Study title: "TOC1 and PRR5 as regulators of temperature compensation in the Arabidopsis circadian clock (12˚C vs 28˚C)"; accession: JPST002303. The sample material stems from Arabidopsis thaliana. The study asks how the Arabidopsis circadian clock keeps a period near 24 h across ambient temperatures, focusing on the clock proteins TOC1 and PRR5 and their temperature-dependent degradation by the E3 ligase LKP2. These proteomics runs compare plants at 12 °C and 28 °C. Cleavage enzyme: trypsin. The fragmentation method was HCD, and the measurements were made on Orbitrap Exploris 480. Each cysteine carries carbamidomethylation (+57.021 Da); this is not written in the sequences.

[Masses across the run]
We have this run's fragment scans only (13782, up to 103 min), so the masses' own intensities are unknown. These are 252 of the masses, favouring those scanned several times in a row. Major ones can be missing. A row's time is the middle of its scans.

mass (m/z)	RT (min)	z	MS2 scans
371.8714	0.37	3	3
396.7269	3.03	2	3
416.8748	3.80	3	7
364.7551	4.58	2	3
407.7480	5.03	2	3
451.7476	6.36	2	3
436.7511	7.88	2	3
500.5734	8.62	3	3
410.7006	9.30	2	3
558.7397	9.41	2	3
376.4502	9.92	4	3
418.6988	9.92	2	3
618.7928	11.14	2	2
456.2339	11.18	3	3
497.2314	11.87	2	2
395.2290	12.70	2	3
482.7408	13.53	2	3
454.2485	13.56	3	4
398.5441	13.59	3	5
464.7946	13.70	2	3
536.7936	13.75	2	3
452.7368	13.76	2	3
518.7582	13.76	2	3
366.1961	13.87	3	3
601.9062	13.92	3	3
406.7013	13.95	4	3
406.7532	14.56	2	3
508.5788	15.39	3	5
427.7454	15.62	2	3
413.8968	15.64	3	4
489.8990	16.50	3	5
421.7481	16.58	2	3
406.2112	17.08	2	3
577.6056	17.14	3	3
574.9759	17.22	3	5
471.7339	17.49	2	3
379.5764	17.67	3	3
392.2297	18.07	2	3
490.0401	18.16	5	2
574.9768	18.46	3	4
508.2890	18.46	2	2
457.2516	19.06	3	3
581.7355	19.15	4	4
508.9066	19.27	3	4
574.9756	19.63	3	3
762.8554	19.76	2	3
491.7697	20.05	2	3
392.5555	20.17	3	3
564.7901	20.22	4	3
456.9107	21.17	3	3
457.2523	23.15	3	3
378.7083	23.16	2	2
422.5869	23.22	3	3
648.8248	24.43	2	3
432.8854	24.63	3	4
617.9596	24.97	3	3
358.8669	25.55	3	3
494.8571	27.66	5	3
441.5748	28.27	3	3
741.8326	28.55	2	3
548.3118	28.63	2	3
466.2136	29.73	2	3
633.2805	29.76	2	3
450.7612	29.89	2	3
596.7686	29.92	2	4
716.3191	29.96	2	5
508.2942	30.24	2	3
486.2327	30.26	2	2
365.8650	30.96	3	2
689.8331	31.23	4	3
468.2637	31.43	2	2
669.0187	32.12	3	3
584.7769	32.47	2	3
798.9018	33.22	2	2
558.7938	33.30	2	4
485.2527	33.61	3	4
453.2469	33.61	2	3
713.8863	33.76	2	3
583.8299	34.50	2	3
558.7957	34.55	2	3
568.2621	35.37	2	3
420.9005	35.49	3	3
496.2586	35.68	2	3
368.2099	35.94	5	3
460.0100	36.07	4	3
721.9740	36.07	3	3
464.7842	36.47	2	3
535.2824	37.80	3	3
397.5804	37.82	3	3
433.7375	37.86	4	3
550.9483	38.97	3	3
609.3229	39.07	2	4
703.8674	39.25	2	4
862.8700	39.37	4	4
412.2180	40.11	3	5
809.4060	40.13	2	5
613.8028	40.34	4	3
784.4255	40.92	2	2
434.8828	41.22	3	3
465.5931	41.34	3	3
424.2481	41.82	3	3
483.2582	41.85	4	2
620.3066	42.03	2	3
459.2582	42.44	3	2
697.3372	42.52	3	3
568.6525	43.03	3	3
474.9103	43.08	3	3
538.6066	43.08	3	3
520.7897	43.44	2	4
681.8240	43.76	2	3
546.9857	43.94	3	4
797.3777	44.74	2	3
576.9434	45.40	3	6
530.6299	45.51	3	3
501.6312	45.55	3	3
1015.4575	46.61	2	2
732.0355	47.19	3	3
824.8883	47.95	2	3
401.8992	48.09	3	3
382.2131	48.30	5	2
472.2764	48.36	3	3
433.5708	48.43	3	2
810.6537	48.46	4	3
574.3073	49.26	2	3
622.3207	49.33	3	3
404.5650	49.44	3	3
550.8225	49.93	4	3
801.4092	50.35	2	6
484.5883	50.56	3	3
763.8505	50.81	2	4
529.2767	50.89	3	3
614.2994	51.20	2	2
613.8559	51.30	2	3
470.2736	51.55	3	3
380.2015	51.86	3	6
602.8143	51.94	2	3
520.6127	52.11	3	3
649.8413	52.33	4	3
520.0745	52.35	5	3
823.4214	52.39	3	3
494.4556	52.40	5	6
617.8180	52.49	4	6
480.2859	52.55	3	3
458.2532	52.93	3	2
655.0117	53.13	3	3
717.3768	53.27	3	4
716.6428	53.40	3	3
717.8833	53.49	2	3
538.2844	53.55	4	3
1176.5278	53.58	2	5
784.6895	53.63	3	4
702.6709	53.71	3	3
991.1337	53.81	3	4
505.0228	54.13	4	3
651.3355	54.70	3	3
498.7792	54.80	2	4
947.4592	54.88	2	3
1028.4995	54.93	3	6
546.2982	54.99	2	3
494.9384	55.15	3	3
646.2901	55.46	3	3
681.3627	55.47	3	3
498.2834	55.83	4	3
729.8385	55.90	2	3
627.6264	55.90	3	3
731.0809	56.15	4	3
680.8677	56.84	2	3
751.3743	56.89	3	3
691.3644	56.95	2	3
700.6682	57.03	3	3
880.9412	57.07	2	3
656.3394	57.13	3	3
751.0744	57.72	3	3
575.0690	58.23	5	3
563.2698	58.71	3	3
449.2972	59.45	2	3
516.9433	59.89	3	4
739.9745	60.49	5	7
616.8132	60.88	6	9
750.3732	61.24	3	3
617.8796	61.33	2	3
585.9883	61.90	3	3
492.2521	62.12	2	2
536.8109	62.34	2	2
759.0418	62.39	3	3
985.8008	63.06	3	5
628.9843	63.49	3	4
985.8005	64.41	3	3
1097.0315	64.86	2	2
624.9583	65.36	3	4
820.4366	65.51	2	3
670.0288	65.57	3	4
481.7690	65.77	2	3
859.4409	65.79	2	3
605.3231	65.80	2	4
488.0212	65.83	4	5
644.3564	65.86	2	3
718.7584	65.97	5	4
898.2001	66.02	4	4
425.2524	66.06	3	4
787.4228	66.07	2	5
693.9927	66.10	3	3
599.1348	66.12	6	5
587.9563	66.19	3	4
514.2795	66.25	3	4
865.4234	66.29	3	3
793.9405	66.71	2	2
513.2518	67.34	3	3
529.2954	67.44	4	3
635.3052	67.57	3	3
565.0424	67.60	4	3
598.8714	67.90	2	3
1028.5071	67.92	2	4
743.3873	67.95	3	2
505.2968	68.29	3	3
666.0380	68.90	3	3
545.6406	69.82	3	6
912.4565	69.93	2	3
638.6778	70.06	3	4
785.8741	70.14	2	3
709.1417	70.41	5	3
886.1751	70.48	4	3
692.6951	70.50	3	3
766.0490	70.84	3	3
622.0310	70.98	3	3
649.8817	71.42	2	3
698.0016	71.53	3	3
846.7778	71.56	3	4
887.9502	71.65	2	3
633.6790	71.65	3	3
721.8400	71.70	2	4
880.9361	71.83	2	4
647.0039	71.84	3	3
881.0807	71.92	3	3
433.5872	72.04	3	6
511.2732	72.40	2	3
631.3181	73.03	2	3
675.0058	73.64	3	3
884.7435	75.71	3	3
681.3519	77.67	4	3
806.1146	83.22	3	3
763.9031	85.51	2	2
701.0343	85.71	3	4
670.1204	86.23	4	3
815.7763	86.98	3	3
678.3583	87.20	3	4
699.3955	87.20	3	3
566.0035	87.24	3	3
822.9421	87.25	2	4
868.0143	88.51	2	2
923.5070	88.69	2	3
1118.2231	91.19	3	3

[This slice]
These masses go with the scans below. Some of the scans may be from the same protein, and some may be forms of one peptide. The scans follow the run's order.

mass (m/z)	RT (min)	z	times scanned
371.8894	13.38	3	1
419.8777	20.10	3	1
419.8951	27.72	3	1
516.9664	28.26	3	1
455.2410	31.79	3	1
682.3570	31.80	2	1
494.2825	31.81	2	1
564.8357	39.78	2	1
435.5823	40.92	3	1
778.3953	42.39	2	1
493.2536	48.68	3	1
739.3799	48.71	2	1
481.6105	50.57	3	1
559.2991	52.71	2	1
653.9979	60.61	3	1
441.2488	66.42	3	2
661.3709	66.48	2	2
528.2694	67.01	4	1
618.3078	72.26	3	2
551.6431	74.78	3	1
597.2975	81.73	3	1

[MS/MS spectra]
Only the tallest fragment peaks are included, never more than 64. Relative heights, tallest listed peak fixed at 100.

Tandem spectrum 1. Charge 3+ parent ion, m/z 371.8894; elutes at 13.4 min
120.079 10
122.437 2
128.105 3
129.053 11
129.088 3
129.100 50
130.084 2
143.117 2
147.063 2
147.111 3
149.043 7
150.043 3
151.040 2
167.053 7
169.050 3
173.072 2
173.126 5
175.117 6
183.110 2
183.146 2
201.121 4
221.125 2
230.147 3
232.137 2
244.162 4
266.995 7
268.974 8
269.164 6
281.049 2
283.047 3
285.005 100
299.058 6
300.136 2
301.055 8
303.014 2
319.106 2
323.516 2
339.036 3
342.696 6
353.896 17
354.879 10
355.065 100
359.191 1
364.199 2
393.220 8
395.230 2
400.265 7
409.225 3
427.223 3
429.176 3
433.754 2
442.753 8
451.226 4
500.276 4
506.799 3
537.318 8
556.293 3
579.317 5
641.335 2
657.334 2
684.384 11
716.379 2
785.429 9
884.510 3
Fragment assignments:
  147.111 y1 +K
  244.162 y2 +P
  400.265 y3 +R
  537.318 y4 +H
  269.164 y4++
  684.384 y5 +F
  342.696 y5++
  785.429 y6 +T
  393.220 y6++
  442.753 y7++ +V
  506.799 y8++ +K
  230.147 b2 +TK
  129.100 y1-H2O
  130.084 y1-NH3
  120.079 Imm-F
ID: TKVTFHRPK [0.99]
From: Large ribosomal subunit protein uL23z (RPL23AA, Q8LD46) (or a close relative)

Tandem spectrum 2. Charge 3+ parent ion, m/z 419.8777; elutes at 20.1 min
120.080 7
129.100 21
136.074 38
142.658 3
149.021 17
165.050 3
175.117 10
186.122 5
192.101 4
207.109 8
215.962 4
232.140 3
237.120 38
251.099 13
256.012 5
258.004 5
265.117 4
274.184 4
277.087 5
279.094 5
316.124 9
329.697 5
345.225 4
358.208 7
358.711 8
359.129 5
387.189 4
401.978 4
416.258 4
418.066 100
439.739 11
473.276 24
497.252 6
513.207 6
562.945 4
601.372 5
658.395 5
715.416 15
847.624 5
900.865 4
Fragment assignments:
  175.117 y1 +R
  232.140 y2 +G
  345.225 y3 +I
  416.258 y4 +A
  473.276 y5 +G
  601.372 y6 +K
  658.395 y7 +G
  329.697 y7++
  715.416 y8 +G
  358.208 y8++
  439.739 y9++ +Y
  497.252 y10++ +D
  265.117 b2 +TY
  237.120 a2
  186.122 GK internal
  251.099 YD-CO internal
  279.094 YD internal
  136.074 Imm-Y
ID: TYDYGGKGAIGR [0.99]
From: ATP synthase subunit beta-1, mitochondrial (At5g08670, P83483) (or a close relative)

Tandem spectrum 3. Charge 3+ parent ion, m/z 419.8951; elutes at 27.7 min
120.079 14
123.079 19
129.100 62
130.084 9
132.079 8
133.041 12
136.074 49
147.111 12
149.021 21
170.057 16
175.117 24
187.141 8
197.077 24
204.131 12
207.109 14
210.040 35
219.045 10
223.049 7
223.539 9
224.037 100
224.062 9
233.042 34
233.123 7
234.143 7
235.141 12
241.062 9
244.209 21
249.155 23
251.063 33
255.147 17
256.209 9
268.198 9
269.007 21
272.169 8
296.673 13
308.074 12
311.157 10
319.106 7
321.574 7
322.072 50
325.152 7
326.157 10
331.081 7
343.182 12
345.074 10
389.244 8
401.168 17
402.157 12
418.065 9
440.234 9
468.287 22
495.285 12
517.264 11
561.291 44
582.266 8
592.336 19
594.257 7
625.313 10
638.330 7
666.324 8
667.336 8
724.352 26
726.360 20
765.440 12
Fragment assignments:
  147.111 y1 +K
  204.131 y2 +G
  495.285 y4 +YK
  592.336 y5 +P
  296.673 y5++
  343.182 b2 +WR
  440.234 b3 +P
  666.324 b5 +PE
  129.100 y1-H2O
  130.084 y1-NH3
  326.157 b2-NH3
  325.152 b5-NH3++
  638.330 a5
  136.074 Imm-Y
ID: WRPPEPYKGK [0.99]
From: Large ribosomal subunit protein uL6c (RPL6, O23049)

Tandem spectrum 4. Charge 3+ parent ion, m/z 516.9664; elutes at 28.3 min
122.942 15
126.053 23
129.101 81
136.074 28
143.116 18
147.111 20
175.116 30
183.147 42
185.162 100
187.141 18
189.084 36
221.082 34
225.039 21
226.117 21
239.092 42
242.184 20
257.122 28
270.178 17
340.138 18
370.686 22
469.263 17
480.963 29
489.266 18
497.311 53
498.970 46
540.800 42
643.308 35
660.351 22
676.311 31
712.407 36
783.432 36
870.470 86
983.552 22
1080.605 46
Fragment assignments:
  147.111 y1 +K
  497.311 y4 +PRP
  712.407 y6 +SQ
  783.432 y7 +A
  870.470 y8 +S
  983.552 y9 +I
  1080.605 y10 +P
  540.800 y10++
  469.263 b5
  129.101 y1-H2O
  660.351 y13-NH3++
  185.162 a2
  226.117 GAP internal
  257.122 QGA internal
ID: LVQGAPISASQPRPK [0.99]
From: TIC-like protein (TKL, F4J0W8)

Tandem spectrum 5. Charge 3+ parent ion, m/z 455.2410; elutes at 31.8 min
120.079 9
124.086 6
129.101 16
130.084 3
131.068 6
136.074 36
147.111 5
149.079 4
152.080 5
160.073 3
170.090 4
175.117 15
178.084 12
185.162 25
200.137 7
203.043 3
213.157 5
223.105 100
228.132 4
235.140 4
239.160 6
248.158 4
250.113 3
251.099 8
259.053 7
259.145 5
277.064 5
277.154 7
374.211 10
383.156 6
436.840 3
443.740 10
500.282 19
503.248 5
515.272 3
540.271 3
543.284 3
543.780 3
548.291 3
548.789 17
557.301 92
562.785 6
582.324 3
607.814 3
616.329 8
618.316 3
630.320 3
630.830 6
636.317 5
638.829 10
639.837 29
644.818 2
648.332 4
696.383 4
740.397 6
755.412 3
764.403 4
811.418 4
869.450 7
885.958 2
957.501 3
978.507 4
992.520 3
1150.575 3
Fragment assignments:
  175.117 y1 +R
  374.211 y3 +AQ
  503.248 y4 +E
  616.329 y5 +L
  443.740 y7++ +NR
  500.282 y8++ +L
  557.301 y9++ +N
  638.829 y10++ +Y
  251.099 b2 +SY
  755.412 y6-NH3
  869.450 y7-NH3
  548.291 y9-H2O++
  548.789 y9-NH3++
  630.320 y10-NH3++
  223.105 a2
  200.137 NL-CO internal
  228.132 NL internal
  136.074 Imm-Y
ID: SYNLNRLEAQR [0.99]
From: 26S proteasome regulatory subunit 8 homolog B (RPT6B, Q94BQ2)

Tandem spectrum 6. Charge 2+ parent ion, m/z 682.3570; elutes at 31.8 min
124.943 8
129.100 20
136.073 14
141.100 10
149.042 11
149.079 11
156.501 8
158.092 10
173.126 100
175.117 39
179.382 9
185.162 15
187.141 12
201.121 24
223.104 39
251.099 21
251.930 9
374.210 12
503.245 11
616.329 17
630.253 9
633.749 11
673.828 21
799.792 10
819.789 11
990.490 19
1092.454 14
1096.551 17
Same neutral mass as scan 5, at another charge and at about the same time. Shared peaks include scan 5's b2, y1, y3 and y5.
Fragment assignments:
  175.117 y1 +R
  374.210 y3 +AQ
  616.329 y5 +LE
  251.099 b2 +SY
  990.490 b8
  158.092 y1-NH3
  223.104 a2
  136.073 Imm-Y
ID: SYNLNRLEAQR [0.90]
From: 26S proteasome regulatory subunit 8 homolog B (RPT6B, Q94BQ2)

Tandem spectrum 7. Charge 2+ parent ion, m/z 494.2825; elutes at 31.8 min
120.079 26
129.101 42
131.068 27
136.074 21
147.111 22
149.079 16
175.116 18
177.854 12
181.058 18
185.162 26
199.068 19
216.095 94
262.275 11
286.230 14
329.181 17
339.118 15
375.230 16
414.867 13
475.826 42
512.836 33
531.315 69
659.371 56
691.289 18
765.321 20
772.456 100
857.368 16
Fragment assignments:
  175.116 y1 +R
  375.230 y3 +SL
  531.315 y5 +GV
  659.371 y6 +Q
  772.456 y7 +L
  216.095 b2 +SQ
  329.181 b3 +L
  199.068 b2-NH3
ID: SQLQGVSLR [0.99]
From: Vacuolar protein sorting-associated protein 2 homolog 1 (VPS2.1, Q9SKI2)

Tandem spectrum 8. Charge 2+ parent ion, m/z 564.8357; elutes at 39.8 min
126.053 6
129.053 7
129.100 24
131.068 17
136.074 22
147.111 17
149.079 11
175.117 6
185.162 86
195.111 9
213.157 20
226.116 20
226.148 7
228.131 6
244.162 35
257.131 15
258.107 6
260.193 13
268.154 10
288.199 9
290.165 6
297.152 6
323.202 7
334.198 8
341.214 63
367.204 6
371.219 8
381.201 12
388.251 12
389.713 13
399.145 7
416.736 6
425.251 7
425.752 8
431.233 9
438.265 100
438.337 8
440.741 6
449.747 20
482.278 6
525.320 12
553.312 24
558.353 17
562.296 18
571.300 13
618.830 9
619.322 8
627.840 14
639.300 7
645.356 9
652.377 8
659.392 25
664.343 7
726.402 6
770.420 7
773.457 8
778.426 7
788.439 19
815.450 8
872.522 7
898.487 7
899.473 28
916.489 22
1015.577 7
Fragment assignments:
  147.111 y1 +K
  260.193 y2 +L
  388.251 y3 +Q
  558.353 y5 +GL
  659.392 y6 +T
  788.439 y7 +E
  916.489 y8 +Q
  213.157 b2 +LV
  341.214 b3 +Q
  571.300 b5 +ET
  129.100 y1-H2O
  371.219 y3-NH3
  898.487 y8-H2O
  899.473 y8-NH3
  449.747 y8-H2O++
  323.202 b3-H2O
  185.162 a2
ID: LVQETGLQLK [0.99]
From: Homeobox protein knotted-1-like 4 (KNAT4, P48001) (or a close relative)

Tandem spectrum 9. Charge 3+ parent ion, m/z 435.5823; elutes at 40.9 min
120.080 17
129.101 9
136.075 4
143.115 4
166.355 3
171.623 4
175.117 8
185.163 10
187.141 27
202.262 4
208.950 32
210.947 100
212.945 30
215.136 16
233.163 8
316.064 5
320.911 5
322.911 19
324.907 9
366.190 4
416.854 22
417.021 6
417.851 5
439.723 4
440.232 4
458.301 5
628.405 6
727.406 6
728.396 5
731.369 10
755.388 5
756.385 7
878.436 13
Fragment assignments:
  175.117 y1 +R
  731.369 y7
  366.190 y7++
  878.436 y8 +F
  439.723 y8++
  215.136 b2 +TL
  187.141 a2
  120.080 Imm-F
ID: TLVIFGGQDAKR [0.90]
From: Acyl-CoA-binding domain-containing protein 4 (ACBP4, Q9MA55)

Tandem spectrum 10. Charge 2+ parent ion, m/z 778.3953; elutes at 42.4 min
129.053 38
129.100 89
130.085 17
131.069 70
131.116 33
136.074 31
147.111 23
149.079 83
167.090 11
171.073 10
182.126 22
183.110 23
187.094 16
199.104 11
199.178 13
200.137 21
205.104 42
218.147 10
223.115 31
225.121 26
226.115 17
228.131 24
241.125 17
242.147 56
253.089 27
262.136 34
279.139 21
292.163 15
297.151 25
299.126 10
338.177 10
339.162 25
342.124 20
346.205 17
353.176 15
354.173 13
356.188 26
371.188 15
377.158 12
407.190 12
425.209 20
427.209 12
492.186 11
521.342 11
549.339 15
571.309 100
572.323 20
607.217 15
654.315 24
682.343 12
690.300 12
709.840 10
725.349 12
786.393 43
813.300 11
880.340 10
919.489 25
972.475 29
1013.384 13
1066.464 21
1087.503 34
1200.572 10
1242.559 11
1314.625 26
Fragment assignments:
  147.111 y1 +K
  218.147 y2 +A
  346.205 y3 +Q
  571.309 y5 +PQ
  786.393 y7 +SQ
  972.475 y8 +W
  1087.503 y9 +D
  1314.625 y11 +NL
  242.147 b2 +LQ
  356.188 b3 +N
  129.100 y1-H2O
  130.085 y1-NH3
  200.137 y2-H2O
  682.343 y6-NH3
  225.121 b2-NH3
  338.177 b3-H2O
  339.162 b3-NH3
  354.173 QPQ internal
  425.209 PQQA internal
ID: LQNLDWSQPQQAK [0.99]
From: TIC-like protein (TKL, F4J0W8)

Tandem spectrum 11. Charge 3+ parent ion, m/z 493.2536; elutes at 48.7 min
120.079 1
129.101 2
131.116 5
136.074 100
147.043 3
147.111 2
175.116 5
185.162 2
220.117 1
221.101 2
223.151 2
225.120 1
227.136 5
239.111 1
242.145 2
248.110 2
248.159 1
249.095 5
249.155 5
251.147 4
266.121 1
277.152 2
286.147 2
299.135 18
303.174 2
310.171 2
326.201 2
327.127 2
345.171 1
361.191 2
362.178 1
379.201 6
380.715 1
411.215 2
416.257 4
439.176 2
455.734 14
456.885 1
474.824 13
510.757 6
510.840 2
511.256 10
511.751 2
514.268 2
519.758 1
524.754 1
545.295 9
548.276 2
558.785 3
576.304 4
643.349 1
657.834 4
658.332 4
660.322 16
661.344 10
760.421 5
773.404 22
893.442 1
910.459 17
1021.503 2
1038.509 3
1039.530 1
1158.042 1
Fragment assignments:
  175.116 y1 +R
  303.174 y2 +Q
  416.257 y3 +L
  545.295 y4 +E
  660.322 y5 +D
  773.404 y6 +L
  910.459 y7 +H
  455.734 y7++
  1038.509 y8 +Q
  519.758 y8++
  576.304 y9++ +L
  657.834 y10++ +Y
  327.127 b2 +YY
  286.147 y2-NH3
  893.442 y7-NH3
  510.757 y8-H2O++
  299.135 a2
  223.151 HL-CO internal
  242.145 LQ internal
  249.155 YL-CO internal
  251.147 HL internal
  266.121 QH internal
  277.152 YL internal
  379.201 LQH internal
  136.074 Imm-Y
  658.332 y10++ 13C
ID: YYLQHLDELQR [0.99]
From: 26S proteasome regulatory subunit 8 homolog B (RPT6B, Q94BQ2)

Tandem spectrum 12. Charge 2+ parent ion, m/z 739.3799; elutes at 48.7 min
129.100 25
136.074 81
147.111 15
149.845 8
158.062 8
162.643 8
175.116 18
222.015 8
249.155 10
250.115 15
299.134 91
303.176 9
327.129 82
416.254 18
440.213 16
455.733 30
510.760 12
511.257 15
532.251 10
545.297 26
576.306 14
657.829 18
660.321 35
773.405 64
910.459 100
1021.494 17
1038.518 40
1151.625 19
The same neutral mass as scan 11, in a different charge state and at about the same time. Shared peaks include scan 11's y4, y5, y6, y7, y7++, y8, y9++ and y10++.
Fragment assignments:
  175.116 y1 +R
  303.176 y2 +Q
  416.254 y3 +L
  545.297 y4 +E
  660.321 y5 +D
  773.405 y6 +L
  910.459 y7 +H
  455.733 y7++
  1038.518 y8 +Q
  576.306 y9++ +L
  657.829 y10++ +Y
  327.129 b2 +YY
  440.213 b3 +L
  1021.494 y8-NH3
  510.760 y8-H2O++
  299.134 a2
  136.074 Imm-Y
  511.257 y8-H2O++ 13C
ID: YYLQHLDELQR [0.90]
From: 26S proteasome regulatory subunit 8 homolog B (RPT6B, Q94BQ2)

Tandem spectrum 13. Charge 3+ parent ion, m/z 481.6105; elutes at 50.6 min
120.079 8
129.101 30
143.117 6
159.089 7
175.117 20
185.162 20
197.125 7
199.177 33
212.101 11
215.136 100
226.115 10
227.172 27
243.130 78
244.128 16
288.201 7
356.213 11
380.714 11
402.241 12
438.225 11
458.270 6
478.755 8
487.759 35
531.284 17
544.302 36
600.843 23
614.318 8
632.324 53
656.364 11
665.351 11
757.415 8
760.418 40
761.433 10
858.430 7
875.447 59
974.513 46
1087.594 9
Fragment assignments:
  175.117 y1 +R
  288.201 y2 +L
  402.241 y3 +N
  531.284 y4 +E
  632.324 y5 +T
  760.418 y6 +K
  380.714 y6++
  875.447 y7 +D
  438.225 y7++
  974.513 y8 +V
  487.759 y8++
  1087.594 y9 +L
  544.302 y9++
  600.843 y10++ +L
  243.130 b2 +IE
  356.213 b3 +L
  614.318 y5-H2O
  858.430 y7-NH3
  478.755 y8-H2O++
  656.364 y11-H2O++
  215.136 a2
  199.177 LL-CO internal
  227.172 LL internal
  244.128 DK internal
ID: IELLVDKTENLR [0.99]
From: Vesicle-associated membrane protein 721 (VAMP721, Q9ZTW3) (or a close relative)

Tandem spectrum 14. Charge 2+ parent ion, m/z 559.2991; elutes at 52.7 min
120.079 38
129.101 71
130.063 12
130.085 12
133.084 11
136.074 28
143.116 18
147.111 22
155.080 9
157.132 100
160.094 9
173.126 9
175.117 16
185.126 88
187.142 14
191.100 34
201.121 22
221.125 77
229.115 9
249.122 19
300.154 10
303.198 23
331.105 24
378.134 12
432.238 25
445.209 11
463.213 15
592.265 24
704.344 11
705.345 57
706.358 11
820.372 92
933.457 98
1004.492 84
Fragment assignments:
  147.111 y1 +K
  303.198 y3 +GV
  432.238 y4 +E
  592.265 y5 +C
  705.345 y6 +L
  820.372 y7 +D
  933.457 y8 +L
  1004.492 y9 +A
  185.126 b2 +IA
  129.101 y1-H2O
  130.085 y1-NH3
  157.132 a2
  201.121 LD-CO internal
  229.115 LD internal
ID: IALDLCEGVK [0.99]
From: L-ascorbate peroxidase 3 (APX3, Q42564)

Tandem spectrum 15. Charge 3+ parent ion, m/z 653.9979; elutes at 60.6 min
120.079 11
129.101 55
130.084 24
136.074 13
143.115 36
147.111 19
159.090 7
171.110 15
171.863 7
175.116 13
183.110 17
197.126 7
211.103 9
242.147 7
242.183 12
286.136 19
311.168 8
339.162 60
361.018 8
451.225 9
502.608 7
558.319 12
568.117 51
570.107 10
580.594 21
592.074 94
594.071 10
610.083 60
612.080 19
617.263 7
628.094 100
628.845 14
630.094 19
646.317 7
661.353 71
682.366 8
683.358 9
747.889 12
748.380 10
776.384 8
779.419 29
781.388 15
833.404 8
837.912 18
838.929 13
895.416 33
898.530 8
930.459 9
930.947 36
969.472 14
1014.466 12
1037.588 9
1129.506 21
Fragment assignments:
  175.116 y1 +R
  451.225 y3 +FE
  661.353 y5 +PI
  776.384 y6 +D
  837.912 y14++
  930.947 y16++ +AD
  171.110 b2 +VA
  286.136 b3 +D
  143.115 a2
  120.079 Imm-F
ID: VADINLRGESEDPIFER [0.90]
From: Leucine-rich repeat (LRR) family protein (At3g20820, Q9LT39)

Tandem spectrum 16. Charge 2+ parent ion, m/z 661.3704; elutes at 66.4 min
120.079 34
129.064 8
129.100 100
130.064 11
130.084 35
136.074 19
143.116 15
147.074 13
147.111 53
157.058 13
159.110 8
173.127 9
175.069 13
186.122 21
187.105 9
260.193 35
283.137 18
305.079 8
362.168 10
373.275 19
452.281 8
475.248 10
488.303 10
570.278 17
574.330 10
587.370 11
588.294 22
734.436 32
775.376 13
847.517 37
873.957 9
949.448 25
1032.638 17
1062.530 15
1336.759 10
Fragment assignments:
  147.111 y1 +K
  260.193 y2 +L
  373.275 y3 +I
  488.303 y4 +D
  587.370 y5 +V
  734.436 y6 +F
  847.517 y7 +L
  1032.638 y9 +GK
  574.330 y10++ +D
  175.069 b2 +SS
  588.294 b6
  949.448 b9 +FVD
  1062.530 b10 +I
  129.100 y1-H2O
  130.084 y1-NH3
  157.058 b2-H2O
  570.278 b6-H2O
  147.074 a2
  186.122 GK internal
  362.168 FVD internal
  475.248 LFVD internal
  120.079 Imm-F
ID: SSDGKLFVDILK [0.99]
From: Fructose-bisphosphate aldolase 8, cytosolic (FBA8, Q9LF98)

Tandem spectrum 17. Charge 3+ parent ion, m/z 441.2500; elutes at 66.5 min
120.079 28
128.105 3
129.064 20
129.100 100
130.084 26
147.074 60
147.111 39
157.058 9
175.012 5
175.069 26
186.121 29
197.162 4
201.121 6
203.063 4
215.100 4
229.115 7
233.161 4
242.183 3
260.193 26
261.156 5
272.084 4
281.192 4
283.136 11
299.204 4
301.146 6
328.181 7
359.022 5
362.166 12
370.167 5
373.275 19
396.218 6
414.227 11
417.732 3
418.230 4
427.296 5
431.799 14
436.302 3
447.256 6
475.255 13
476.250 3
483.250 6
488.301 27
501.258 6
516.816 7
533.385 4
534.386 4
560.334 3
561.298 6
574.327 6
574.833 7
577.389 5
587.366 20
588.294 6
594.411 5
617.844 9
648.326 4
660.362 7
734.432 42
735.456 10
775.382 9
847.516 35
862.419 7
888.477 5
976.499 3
Same neutral mass as scan 16, in a different charge state and at about the same time. The peaks in common include scan 16's y1, y2, y3, y4, y5, y6, y7 and y10++.
Fragment assignments:
  147.111 y1 +K
  260.193 y2 +L
  373.275 y3 +I
  488.301 y4 +D
  587.366 y5 +V
  734.432 y6 +F
  847.516 y7 +L
  516.816 y9++ +GK
  574.327 y10++ +D
  617.844 y11++ +S
  175.069 b2 +SS
  588.294 b6
  129.100 y1-H2O
  130.084 y1-NH3
  242.183 y2-H2O
  157.058 b2-H2O
  272.084 b3-H2O
  147.074 a2
  186.121 GK internal
  201.121 DI-CO internal
  203.063 SD internal
  215.100 VD internal
  229.115 DI internal
  233.161 LF-CO internal
  261.156 LF internal
  299.204 GKL internal
  301.146 DGK internal
  328.181 VDI internal
  362.166 FVD internal
  414.227 DGKL internal
  120.079 Imm-F
  574.833 y10++ 13C
ID: SSDGKLFVDILK [0.99]
From: Fructose-bisphosphate aldolase 8, cytosolic (FBA8, Q9LF98)

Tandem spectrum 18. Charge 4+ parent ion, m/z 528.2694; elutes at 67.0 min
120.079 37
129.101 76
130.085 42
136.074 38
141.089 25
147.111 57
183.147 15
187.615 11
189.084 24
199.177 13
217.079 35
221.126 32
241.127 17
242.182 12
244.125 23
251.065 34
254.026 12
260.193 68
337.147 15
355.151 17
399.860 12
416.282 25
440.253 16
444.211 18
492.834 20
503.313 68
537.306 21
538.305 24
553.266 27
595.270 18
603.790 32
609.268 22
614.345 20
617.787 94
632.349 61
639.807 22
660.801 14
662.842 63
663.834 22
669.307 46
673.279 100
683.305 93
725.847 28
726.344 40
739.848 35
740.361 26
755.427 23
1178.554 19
Fragment assignments:
  147.111 y1 +K
  260.193 y2 +I
  416.282 y4 +GV
  503.313 y5 +S
  632.349 y6 +E
  662.842 y11++
  444.211 b4
  673.279 b6 +ND
  337.147 b6++
  553.266 b9++ +LYR
  617.787 b10++ +E
  683.305 b11++ +M
  739.848 b12++ +I
  129.101 y1-H2O
  130.085 y1-NH3
  242.182 y2-H2O
  614.345 y6-H2O
  241.127 b2-NH3
  609.268 b10-NH3++
  189.084 ES-CO internal
  217.079 ES internal
  244.125 SGV internal
  136.074 Imm-Y
ID: TREGNDLYREMIESGVIK [0.99]
From: ATP synthase subunit beta-1, mitochondrial (At5g08670, P83483) (or a close relative)

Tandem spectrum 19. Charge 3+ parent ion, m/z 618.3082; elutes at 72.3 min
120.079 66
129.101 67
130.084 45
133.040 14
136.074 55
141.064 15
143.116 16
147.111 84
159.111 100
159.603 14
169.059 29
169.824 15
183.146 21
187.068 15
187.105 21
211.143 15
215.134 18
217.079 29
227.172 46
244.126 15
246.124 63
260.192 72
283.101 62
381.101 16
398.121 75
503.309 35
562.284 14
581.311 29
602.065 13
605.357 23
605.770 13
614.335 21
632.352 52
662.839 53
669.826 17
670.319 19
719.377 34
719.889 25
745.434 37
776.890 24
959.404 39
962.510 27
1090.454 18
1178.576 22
Relative to scan 18, the neutral mass is about 257.15 Da lighter. Recurring here: scan 18's y1, y2, y5, y6 and y11++. Moved by the same mass: that scan's b4 to 187.068 (b2 here).
Fragment assignments:
  147.111 y1 +K
  260.192 y2 +I
  503.309 y5 +SGV
  632.352 y6 +E
  745.434 y7 +I
  581.311 y10++ +REM
  662.839 y11++ +Y
  719.377 y12++ +L
  776.890 y13++ +D
  187.068 b2 +EG
  129.101 y1-H2O
  130.084 y1-NH3
  614.335 y6-H2O
  169.059 b2-H2O
  283.101 b3-H2O
  398.121 b4-H2O
  959.404 b8-H2O
  1090.454 b9-H2O
  217.079 ES internal
  244.126 SGV internal
  136.074 Imm-Y
ID: EGNDLYREMIESGVIK [0.99]
From: ATP synthase subunit beta-1, mitochondrial (At5g08670, P83483) (or a close relative)

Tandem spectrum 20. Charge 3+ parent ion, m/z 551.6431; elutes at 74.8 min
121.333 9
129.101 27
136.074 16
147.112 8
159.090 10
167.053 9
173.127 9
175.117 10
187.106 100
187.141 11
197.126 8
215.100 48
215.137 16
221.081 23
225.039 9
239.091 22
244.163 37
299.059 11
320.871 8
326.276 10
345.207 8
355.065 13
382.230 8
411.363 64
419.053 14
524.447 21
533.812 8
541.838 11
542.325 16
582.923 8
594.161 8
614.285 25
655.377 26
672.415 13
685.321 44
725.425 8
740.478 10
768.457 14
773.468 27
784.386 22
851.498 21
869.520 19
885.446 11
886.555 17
Fragment assignments:
  175.117 y1 +R
  614.285 y4 +EYF
  685.321 y5 +A
  784.386 y6 +V
  885.446 y7 +T
  655.377 b7
  768.457 b8 +L
  869.520 b9 +T
  851.498 b9-H2O
  136.074 Imm-Y
ID: ARVGLTGLTVAEYFR [0.90]
From: ATP synthase subunit beta-1, mitochondrial (At5g08670, P83483) (or a close relative)

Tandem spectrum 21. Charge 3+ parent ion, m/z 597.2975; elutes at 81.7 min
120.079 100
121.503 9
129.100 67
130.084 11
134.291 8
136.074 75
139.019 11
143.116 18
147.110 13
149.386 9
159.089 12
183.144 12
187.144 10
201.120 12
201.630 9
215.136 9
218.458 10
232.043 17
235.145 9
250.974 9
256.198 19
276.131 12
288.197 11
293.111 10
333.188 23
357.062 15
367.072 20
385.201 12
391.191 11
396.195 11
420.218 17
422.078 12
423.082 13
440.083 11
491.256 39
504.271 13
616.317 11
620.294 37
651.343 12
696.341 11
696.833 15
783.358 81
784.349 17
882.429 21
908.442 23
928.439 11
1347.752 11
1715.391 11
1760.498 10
Fragment assignments:
  147.110 y1 +K
  333.188 y2 +W
  420.218 y3 +S
  491.256 y4 +A
  620.294 y5 +E
  783.358 y6 +Y
  882.429 y7 +V
  391.191 b3 +FKD
  504.271 b4 +I
  651.343 b5 +F
  908.442 b7 +QE
  129.100 y1-H2O
  130.084 y1-NH3
  276.131 FQ internal
  293.111 YE internal
  120.079 Imm-F
  136.074 Imm-Y
  159.089 Imm-W
ID: FKDIFQEVYEASWK [0.99]
From: Cytosolic isocitrate dehydrogenase [NADP] (CICDH, Q9SRZ6)

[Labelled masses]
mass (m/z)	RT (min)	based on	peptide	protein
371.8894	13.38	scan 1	TKVTFHRPK	RPL23AA (or a close relative)
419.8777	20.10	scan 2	TYDYGGKGAIGR	At5g08670 (or a close relative)
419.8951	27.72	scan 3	WRPPEPYKGK	RPL6
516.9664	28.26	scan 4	LVQGAPISASQPRPK	TKL
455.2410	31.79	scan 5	SYNLNRLEAQR	RPT6B
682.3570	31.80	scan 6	SYNLNRLEAQR	RPT6B
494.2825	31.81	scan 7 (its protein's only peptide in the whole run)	SQLQGVSLR	VPS2.1 (rests on one peptide)
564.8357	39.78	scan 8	LVQETGLQLK	KNAT4 (or a close relative)
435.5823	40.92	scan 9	TLVIFGGQDAKR	ACBP4
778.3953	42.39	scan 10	LQNLDWSQPQQAK	TKL
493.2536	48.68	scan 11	YYLQHLDELQR	RPT6B
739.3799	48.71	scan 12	YYLQHLDELQR	RPT6B
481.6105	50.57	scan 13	IELLVDKTENLR	VAMP721 (or a close relative)
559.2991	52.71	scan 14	IALDLCEGVK	APX3
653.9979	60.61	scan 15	VADINLRGESEDPIFER	Leucine-rich repeat (LRR) family protein (Q9LT39)
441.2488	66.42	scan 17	SSDGKLFVDILK	FBA8
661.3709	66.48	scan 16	SSDGKLFVDILK	FBA8
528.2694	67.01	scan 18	TREGNDLYREMIESGVIK	At5g08670 (or a close relative)
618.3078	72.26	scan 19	EGNDLYREMIESGVIK	At5g08670 (or a close relative)
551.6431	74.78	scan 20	ARVGLTGLTVAEYFR	At5g08670 (or a close relative)
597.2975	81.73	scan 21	FKDIFQEVYEASWK	CICDH

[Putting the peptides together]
- Scans 2, 18, 19 and 20: 4 peptides of ATP synthase subunit beta-1, mitochondrial (At5g08670, P83483). These scans cover residues 74-85, 265-282 and 307-321 of its 556 residues. Each could also come from a close relative.
- Scans 4 and 10: 2 peptides of TIC-like protein (TKL, F4J0W8). These scans cover residues 365-377 and 422-436 of its 978 residues.
- Scans 5, 6, 11 and 12: 2 peptides of 26S proteasome regulatory subunit 8 homolog B (RPT6B, Q94BQ2). These scans cover residues 35-45 and 51-61 of its 419 residues.